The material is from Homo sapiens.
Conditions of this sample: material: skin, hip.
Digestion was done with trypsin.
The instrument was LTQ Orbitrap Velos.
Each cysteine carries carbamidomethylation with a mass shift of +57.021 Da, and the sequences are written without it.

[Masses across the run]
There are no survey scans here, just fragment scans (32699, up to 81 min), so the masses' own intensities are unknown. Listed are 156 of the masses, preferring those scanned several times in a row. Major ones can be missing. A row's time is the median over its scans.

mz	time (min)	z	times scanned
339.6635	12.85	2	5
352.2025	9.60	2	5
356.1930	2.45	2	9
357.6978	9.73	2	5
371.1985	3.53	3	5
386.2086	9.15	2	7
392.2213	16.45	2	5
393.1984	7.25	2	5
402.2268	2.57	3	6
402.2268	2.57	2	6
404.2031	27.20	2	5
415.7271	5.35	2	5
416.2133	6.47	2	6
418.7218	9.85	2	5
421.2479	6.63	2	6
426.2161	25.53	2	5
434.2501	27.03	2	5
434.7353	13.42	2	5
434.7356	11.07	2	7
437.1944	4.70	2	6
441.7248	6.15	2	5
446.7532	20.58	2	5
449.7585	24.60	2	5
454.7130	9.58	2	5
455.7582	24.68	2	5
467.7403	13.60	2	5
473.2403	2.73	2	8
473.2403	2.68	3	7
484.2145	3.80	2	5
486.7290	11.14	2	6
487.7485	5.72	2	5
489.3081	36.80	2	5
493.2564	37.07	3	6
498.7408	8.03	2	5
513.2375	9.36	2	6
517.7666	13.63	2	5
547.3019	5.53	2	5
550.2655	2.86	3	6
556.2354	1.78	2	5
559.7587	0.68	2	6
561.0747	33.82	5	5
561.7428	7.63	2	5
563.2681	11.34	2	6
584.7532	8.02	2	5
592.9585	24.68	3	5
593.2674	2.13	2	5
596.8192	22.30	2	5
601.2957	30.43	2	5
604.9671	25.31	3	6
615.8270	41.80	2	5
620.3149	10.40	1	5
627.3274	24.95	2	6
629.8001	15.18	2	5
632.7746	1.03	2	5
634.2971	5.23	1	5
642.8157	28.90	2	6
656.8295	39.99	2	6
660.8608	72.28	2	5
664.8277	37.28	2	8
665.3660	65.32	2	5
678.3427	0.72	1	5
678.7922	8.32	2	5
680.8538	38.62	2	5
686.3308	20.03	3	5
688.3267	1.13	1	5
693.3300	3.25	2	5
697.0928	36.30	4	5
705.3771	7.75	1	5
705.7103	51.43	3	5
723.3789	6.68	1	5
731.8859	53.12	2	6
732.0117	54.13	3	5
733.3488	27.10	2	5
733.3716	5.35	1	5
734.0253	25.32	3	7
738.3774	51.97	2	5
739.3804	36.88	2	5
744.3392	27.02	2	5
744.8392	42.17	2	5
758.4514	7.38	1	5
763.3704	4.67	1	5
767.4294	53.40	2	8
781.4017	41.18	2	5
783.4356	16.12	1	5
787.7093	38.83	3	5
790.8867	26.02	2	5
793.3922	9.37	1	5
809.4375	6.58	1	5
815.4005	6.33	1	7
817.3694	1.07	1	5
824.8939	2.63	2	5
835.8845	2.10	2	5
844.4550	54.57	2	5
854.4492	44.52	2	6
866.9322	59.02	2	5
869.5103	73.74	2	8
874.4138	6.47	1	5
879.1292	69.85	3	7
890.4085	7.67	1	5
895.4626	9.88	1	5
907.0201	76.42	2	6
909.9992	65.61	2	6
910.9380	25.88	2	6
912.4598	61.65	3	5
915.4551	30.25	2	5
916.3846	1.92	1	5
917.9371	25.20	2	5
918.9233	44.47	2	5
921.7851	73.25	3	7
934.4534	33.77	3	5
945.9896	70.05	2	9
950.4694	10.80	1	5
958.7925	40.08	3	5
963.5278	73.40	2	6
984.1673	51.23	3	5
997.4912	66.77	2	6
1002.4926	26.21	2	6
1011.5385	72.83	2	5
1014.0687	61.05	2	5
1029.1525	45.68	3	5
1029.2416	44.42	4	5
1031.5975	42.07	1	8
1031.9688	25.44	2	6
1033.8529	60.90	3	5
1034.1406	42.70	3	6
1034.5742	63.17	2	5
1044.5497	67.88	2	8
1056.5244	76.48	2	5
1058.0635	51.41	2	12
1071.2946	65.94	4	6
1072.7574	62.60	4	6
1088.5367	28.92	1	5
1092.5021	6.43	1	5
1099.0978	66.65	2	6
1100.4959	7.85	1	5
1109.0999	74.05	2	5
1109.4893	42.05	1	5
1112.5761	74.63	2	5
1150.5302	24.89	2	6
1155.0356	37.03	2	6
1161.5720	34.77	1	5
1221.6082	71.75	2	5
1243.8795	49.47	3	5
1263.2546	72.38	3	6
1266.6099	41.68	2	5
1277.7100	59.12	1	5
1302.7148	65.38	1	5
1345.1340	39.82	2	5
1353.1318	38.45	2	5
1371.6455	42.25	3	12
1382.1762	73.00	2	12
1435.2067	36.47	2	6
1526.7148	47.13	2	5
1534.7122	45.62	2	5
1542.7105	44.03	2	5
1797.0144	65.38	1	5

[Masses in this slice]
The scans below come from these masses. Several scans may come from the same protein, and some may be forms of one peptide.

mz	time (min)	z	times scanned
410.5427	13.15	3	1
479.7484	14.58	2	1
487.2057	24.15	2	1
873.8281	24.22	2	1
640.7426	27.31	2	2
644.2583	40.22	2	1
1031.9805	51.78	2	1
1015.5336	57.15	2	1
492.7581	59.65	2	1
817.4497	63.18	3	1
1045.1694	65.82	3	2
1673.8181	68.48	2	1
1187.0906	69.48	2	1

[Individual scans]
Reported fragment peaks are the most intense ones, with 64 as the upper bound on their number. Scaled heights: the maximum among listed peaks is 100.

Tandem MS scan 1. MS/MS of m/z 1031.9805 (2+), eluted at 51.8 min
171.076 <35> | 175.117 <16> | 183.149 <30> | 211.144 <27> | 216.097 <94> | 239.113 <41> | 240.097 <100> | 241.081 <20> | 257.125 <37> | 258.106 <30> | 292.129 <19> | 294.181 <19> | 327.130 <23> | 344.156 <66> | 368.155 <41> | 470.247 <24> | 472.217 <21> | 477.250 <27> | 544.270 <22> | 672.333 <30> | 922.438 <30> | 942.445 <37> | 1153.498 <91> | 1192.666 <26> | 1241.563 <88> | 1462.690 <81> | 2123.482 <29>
Candidate sequences:
1) SQQQEPLVCASYQSYFK (prob. 99%)
Explained peaks: internal PL-CO (183.15) | internal PL (211.14) | b2 (216.10) | internal QE-H2O (240.10) | internal QQ (257.13) | internal QE (258.11) | internal YQ (292.13) | y2 (294.18) | b3-NH3 (327.13) | b3 (344.16) | b4 (472.22) | y4 (544.27) | y5 (672.33) | y7 (922.44) | y9 (1153.50) | y12 (1462.69)

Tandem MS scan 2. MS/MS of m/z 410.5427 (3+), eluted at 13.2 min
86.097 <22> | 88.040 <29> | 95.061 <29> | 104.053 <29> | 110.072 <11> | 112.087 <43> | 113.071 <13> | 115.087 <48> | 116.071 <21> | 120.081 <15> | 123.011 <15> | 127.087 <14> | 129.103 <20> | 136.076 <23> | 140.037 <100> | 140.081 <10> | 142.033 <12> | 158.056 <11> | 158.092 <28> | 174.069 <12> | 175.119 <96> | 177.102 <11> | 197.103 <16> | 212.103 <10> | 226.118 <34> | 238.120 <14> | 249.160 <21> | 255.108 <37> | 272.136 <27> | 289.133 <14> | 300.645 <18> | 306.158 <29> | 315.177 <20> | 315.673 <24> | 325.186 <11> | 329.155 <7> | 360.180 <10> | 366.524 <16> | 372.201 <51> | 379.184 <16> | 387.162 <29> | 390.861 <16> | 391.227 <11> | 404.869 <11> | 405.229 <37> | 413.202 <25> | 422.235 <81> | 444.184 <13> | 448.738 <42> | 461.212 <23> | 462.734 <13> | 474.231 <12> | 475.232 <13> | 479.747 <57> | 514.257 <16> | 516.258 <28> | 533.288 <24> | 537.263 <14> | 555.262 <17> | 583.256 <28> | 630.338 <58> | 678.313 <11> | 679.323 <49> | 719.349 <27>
Candidate sequences:
1) DRDGRPQVMR (prob. 99%)
Explained peaks: a1 (88.04) | Imm-M (104.05) | Imm-R-NH3 (112.09) | y1-NH3 (158.09) | y1 (175.12) | internal PQ (226.12) | b2-NH3 (255.11) | b2 (272.14) | y2-NH3 (289.13) | b5++ (300.65) | y2 (306.16) | y5++ (315.67) | internal PQV (325.19) | internal RDG (329.16) | y9+++ (372.20) | b3 (387.16) | parent-NH3+++ (404.87) | y3 (405.23) | b7++ (413.20) | y7++ (422.24) | b4 (444.18) | b8++ (462.73) | y8++ (479.75) | y4-NH3 (516.26) | y4 (533.29) | b5-NH3 (583.26) | y5 (630.34) | b6-H2O (679.32)

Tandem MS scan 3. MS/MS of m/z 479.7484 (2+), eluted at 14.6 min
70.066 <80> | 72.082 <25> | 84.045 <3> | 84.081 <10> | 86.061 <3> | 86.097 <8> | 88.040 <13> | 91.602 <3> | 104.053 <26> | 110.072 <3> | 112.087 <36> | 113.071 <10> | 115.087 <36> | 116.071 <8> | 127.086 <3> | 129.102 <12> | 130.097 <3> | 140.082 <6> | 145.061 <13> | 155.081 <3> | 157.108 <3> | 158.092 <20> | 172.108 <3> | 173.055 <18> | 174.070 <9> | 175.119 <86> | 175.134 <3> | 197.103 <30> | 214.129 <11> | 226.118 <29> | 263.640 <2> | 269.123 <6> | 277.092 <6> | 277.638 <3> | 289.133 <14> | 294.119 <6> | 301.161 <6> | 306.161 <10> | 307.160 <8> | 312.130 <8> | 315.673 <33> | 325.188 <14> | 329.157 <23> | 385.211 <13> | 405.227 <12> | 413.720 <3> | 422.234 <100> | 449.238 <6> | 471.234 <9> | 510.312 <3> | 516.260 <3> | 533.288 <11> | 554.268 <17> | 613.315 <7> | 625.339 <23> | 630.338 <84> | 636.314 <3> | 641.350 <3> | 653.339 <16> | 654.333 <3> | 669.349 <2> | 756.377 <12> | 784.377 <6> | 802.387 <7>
Against scan 2, this peptide measures about 271.12 Da lighter. Recurring here: scan 2's y1, y2, y3, y4, y5, y5++ and y7++. Moved by the same mass, divided by the ion's charge: scan 2's b4 to 173.06 (b2 here), b7++ to 277.64 (b5++ here).
Candidate sequences:
1) DGRPQVMR (prob. 99%)
Explained peaks: Imm-P (70.07) | Imm-V (72.08) | Imm-Q-NH3 (84.05) | a1 (88.04) | Imm-M (104.05) | Imm-R-NH3 (112.09) | a2 (145.06) | y1-H2O (157.11) | y1-NH3 (158.09) | b2 (173.06) | y1 (175.12) | internal GR (214.13) | internal PQ (226.12) | b5-NH3++ (269.12) | b5++ (277.64) | y2-NH3 (289.13) | a3 (301.16) | y2 (306.16) | y5-NH3++ (307.16) | b3-NH3 (312.13) | y5++ (315.67) | internal PQV (325.19) | b3 (329.16) | y6-NH3++ (385.21) | y3 (405.23) | y7-NH3++ (413.72) | y7++ (422.23) | parent-NH3++ (471.23) | y4-NH3 (516.26) | y4 (533.29) | b5 (554.27) | y5-NH3 (613.32) | a6 (625.34) | y5 (630.34) | b6-NH3 (636.31) | b6 (653.34) | a7 (756.38) | b7 (784.38)

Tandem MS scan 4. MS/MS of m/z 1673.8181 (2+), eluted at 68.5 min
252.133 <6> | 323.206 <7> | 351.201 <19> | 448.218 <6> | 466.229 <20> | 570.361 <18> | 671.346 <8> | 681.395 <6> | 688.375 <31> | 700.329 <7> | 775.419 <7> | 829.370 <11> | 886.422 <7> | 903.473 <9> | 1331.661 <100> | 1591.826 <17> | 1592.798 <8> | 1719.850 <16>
Candidate sequences:
1) TEWTPAPGPVDAYEIQFIPTTEGASPPFTAR (prob. 60%)
Explained peaks: internal PGP (252.13) | internal PGPV (351.20) | internal PGPVD (466.23) | y6-NH3 (671.35) | y6 (688.38) | y7 (775.42) | y9 (903.47) | y13 (1331.66) | y15 (1591.83) | y16 (1719.85)

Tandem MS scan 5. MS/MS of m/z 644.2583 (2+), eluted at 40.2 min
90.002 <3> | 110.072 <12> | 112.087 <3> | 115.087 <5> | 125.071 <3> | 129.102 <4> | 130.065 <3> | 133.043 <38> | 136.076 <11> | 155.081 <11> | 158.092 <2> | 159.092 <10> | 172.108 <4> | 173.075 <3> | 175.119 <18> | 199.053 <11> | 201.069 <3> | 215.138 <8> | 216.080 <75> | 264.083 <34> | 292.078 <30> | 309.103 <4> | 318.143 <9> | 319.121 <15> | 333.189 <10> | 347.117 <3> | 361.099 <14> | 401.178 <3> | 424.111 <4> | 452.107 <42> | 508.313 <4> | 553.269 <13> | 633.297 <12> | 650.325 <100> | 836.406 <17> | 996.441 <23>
Candidate sequences:
1) CMCWPGYTGR (prob. 99%)
Explained peaks: Imm-R-NH3 (112.09) | a1 (133.04) | Imm-Y (136.08) | internal PG (155.08) | y1-NH3 (158.09) | Imm-W (159.09) | y1 (175.12) | a2 (264.08) | b2 (292.08) | internal PGY (318.14) | internal CW-CO (319.12) | y3 (333.19) | internal CW (347.12) | a3 (424.11) | b3 (452.11) | y5 (553.27) | y6-NH3 (633.30) | y6 (650.33) | y7 (836.41) | y8 (996.44)

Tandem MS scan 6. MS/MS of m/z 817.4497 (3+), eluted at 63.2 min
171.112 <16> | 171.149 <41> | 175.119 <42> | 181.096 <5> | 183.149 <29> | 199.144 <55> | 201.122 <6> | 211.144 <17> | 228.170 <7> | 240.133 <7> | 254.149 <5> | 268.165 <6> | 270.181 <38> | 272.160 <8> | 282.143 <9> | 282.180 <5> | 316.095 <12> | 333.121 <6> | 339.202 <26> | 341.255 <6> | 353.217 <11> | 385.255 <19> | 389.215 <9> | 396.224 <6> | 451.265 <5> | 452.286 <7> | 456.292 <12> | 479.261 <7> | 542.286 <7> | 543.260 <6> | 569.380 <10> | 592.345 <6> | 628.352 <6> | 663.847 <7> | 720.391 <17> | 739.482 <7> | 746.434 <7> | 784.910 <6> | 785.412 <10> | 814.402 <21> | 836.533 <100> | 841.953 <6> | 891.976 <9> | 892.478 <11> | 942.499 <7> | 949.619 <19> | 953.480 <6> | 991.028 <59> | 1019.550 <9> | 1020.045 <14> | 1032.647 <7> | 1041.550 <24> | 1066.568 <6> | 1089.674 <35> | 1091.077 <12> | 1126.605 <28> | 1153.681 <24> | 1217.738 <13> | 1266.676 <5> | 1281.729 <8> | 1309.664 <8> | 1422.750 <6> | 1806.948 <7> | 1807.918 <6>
Candidate sequences:
1) VVAVTPTTLELGWLRPQAEVDR (prob. 99%)
Explained peaks: internal VA (171.11) | a2 (171.15) | y1 (175.12) | b2 (199.14) | internal VT (201.12) | internal AVT-H2O (254.15) | b3 (270.18) | internal AVT (272.16) | y3 (389.22) | b5-H2O (452.29) | y11++ (663.85) | y12++ (720.39) | y13++ (784.91) | y13++ isotope (785.41) | y7 (814.40) | y15++ (891.98) | y15++ isotope (892.48) | y16++ (942.50) | y8-NH3 (953.48) | y17++ (991.03) | y18++ (1041.55) | y9-NH3 (1066.57) | y19++ (1091.08) | y20++ (1126.61) | y11-NH3 (1309.66) | y12-NH3 (1422.75)
Further peaks fit a co-eluting peptide: AAPLQGM(ox)LPGLLAPLR, 2+, precursor 817.48. Ions: b3 (240.13) | b4 (353.22) | y3 (385.26) | y4 (456.29) | y5 (569.38) | y7 (739.48) | y8 (836.53) | y9 (949.62) | y12 (1281.73)

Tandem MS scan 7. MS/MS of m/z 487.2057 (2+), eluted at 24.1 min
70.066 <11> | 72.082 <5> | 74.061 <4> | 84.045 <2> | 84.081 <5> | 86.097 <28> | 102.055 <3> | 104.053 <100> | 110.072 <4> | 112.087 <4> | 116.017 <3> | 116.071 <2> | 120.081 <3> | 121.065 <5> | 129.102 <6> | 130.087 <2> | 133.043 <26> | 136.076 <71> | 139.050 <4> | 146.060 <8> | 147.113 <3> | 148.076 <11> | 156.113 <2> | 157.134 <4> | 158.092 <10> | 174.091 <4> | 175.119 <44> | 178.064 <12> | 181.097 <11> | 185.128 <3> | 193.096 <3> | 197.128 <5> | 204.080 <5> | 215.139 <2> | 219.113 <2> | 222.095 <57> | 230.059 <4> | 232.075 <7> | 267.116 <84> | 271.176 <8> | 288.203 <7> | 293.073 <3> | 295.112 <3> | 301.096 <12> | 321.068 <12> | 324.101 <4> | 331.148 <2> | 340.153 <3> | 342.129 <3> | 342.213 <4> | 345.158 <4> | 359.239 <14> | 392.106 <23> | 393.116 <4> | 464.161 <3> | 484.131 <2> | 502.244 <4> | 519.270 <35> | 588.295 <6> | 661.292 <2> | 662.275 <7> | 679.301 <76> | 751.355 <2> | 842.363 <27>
Candidate sequences:
1) MYCCALR (prob. 99%)
Explained peaks: Imm-L/I (86.10) | Imm-M (104.05) | Imm-R-NH3 (112.09) | Imm-C(cam) (133.04) | Imm-Y (136.08) | internal AL-CO (157.13) | y1-NH3 (158.09) | y1 (175.12) | internal AL (185.13) | internal CA-CO (204.08) | internal CA (232.08) | a2 (267.12) | y2-NH3 (271.18) | y2 (288.20) | internal CC-CO (293.07) | b2 (295.11) | internal CC (321.07) | internal YC (324.10) | y5++ (340.15) | y3-NH3 (342.21) | internal CAL (345.16) | y3 (359.24) | internal CCA (392.11) | internal YCC (484.13) | y4-NH3 (502.24) | y4 (519.27) | y5-NH3 (662.28) | y5 (679.30) | y6 (842.36)

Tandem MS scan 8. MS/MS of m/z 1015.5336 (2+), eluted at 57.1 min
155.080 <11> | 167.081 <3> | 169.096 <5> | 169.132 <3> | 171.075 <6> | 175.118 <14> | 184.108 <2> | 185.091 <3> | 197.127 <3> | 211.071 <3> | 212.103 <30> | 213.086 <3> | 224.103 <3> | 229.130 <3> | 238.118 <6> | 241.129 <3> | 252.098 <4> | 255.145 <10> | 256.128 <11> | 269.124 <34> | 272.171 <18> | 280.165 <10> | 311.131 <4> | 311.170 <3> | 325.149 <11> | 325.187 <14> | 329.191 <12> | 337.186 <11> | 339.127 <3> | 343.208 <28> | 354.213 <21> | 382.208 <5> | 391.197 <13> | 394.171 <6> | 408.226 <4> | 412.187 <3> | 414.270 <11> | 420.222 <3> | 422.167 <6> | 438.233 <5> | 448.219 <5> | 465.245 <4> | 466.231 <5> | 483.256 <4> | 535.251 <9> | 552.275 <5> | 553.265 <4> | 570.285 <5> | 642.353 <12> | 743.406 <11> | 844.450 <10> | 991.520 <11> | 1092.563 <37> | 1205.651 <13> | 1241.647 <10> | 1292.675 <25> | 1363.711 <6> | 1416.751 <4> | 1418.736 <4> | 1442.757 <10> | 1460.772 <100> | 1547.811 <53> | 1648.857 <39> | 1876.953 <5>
Candidate sequences:
1) GPNLTSPASITFTTGLEAPR (prob. 99%)
Explained peaks: b2 (155.08) | internal SP-H2O (167.08) | internal PA (169.10) | y1 (175.12) | internal PN-CO (184.11) | internal SP (185.09) | internal PN (212.10) | internal SPA-H2O (238.12) | a3 (241.13) | b3-NH3 (252.10) | y2-NH3 (255.15) | internal SPA (256.13) | b3 (269.12) | y2 (272.17) | internal PNL (325.19) | y3 (343.21) | a4 (354.21) | b4 (382.21) | b5-H2O (465.25) | b5-NH3 (466.23) | b5 (483.26) | b6-H2O (552.28) | b6-NH3 (553.27) | b6 (570.29) | y6 (642.35) | y7 (743.41) | y8 (844.45) | y9 (991.52) | y10 (1092.56) | y11 (1205.65) | y12 (1292.68) | y13 (1363.71) | y14-H2O (1442.76) | y14 (1460.77) | y15 (1547.81) | y16 (1648.86)

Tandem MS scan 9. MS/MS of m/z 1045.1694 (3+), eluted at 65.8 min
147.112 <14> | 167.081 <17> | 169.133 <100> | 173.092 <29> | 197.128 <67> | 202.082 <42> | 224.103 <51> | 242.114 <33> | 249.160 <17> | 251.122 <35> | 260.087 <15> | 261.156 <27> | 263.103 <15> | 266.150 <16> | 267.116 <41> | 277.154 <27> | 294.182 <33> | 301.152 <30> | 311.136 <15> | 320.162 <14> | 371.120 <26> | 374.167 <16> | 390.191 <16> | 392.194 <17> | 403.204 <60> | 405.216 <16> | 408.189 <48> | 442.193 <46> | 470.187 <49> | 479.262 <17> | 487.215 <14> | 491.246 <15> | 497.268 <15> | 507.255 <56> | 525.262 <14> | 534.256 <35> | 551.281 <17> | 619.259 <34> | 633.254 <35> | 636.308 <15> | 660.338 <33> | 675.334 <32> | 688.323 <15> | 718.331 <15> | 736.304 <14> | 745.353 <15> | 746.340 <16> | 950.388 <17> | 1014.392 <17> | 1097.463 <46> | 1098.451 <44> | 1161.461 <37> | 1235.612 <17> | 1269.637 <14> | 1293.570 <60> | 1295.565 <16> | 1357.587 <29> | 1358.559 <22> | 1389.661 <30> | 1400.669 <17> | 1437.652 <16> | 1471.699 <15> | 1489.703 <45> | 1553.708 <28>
Candidate sequences: not identified

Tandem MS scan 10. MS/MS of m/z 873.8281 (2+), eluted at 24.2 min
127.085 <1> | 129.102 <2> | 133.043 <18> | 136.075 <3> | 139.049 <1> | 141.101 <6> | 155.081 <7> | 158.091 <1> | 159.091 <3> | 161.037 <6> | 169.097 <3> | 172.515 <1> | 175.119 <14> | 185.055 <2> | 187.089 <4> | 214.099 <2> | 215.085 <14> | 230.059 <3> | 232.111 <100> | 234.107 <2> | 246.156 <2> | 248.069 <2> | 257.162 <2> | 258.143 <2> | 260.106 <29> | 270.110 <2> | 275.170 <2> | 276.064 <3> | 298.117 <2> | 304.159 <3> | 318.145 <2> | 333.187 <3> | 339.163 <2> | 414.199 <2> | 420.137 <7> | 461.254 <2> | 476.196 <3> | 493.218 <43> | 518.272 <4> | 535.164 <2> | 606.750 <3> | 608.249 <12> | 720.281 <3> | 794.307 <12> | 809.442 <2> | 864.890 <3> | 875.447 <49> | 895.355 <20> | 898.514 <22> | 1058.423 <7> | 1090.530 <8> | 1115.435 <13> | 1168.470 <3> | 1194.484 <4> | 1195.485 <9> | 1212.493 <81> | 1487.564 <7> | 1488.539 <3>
Candidate sequences:
1) CVCDPGYTGEDCGTR (prob. 99%)
Explained peaks: internal PG-CO (127.09) | a1 (133.04) | Imm-Y (136.08) | internal PG (155.08) | y1-NH3 (158.09) | y1 (175.12) | a2 (232.11) | internal CD-CO (248.07) | b2 (260.11) | internal DPG (270.11) | internal CD (276.06) | internal PGY (318.15) | y3 (333.19) | b3 (420.14) | y4-NH3 (476.20) | y4 (493.22) | b4 (535.16) | y11++ (606.75) | y5 (608.25) | y7 (794.31) | y8 (895.36) | y9 (1058.42) | y10 (1115.44) | y11-H2O (1194.48) | y11 (1212.49) | y13 (1487.56)

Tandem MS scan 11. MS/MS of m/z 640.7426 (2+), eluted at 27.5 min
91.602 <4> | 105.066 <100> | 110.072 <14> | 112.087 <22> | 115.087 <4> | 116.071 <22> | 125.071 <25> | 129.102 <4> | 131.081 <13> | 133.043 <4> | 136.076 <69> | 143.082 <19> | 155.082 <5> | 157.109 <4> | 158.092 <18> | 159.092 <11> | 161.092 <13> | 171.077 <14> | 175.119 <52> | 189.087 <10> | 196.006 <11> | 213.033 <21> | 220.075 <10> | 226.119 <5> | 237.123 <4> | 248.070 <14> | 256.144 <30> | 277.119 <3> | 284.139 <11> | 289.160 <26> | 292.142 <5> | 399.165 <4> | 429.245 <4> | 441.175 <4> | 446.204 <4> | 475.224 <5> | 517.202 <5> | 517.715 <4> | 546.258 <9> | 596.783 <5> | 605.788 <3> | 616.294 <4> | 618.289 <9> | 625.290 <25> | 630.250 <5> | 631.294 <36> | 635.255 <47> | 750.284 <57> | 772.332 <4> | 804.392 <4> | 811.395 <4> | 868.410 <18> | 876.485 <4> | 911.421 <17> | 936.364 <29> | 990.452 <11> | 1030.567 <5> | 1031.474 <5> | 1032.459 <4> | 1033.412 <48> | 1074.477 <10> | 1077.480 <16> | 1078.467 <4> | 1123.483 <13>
Candidate sequences:
1) SCPWDCGEGGR (prob. 99%)
Explained peaks: Imm-R-NH3 (112.09) | Imm-C(cam) (133.04) | y1-H2O (157.11) | y1-NH3 (158.09) | Imm-W (159.09) | y1 (175.12) | a2 (220.08) | b2 (248.07) | y3 (289.16) | internal PWD (399.17) | y5 (475.22) | y6 (635.26) | y7 (750.28) | y8 (936.36) | y9 (1033.41)

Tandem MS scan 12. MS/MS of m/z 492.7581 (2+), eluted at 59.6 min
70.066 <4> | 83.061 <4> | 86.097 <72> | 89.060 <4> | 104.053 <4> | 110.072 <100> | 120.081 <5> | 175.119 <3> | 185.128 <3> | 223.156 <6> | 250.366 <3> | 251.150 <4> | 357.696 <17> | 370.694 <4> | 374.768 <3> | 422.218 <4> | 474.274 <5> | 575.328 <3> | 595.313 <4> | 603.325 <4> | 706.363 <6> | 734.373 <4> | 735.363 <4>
Candidate sequences:
1) LHMEWIR (prob. 95%)
Explained peaks: Imm-L/I (86.10) | Imm-M (104.05) | Imm-H (110.07) | y1 (175.12) | a2 (223.16) | b2 (251.15) | y4 (603.33)

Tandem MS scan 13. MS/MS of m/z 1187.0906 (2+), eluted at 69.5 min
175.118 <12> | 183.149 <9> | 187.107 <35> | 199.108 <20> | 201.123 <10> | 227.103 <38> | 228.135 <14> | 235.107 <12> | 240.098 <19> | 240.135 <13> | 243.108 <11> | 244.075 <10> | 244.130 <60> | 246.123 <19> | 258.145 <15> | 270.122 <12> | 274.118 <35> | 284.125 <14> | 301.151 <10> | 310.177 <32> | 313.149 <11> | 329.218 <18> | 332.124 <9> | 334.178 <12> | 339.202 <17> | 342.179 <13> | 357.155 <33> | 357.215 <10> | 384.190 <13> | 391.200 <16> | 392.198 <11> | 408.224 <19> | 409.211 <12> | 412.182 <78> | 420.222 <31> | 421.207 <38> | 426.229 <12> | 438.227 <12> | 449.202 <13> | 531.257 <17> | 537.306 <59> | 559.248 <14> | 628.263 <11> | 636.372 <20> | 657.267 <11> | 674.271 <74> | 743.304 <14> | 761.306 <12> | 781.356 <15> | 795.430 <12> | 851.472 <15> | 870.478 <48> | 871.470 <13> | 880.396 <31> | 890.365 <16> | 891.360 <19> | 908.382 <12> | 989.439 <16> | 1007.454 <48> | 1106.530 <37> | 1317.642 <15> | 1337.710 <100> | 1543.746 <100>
Candidate sequences:
1) SVGLSWTVPEGQFDSFVVQYK (prob. 99%)
Explained peaks: b2 (187.11) | internal GLS-H2O (240.14) | b3 (244.13) | internal GLS (258.15) | internal PEG (284.13) | y2 (310.18) | a4 (329.22) | internal SFV (334.18) | b4-H2O (339.20) | b4 (357.22) | internal VQY (391.20) | internal PEGQ (412.18) | y3-H2O (420.22) | y3-NH3 (421.21) | internal DSFV (449.20) | y4 (537.31) | y5 (636.37) | y7 (870.48) | y11 (1317.64) | y13 (1543.75)

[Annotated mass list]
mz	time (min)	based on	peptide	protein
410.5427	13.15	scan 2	DRDGRPQVMR	TNXB
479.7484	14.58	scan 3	DGRPQVMR	TNXB
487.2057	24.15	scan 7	MYCCALR	KRTAP3-1 (or a close relative)
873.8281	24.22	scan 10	CVCDPGYTGEDCGTR	TNXB
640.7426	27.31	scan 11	SCPWDCGEGGR	TNXB
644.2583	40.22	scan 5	CMCWPGYTGR	TNXB
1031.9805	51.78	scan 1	SQQQEPLVCASYQSYFK	KRT33A (or a close relative)
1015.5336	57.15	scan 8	GPNLTSPASITFTTGLEAPR	TNXB
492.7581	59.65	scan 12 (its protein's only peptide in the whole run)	LHMEWIR	KIAA1614 (rests on one peptide)
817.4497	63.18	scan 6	VVAVTPTTLELGWLRPQAEVDR	TNXB
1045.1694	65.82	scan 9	unlabelled	-
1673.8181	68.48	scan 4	TEWTPAPGPVDAYEIQFIPTTEGASPPFTAR (uncertain)	TNXB, if the peptide is right
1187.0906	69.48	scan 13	SVGLSWTVPEGQFDSFVVQYK	TNXB

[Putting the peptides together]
- Scans 2, 3, 5, 6, 8, 10, 11 and 13: 8 peptides of Tenascin-X (TNXB, P22105). These scans cover residues 326-351, 481-490, 848-869, 1791-1811, 2772-2781 and 3918-3937 of its 4244 residues. Scan 4 may belong here too.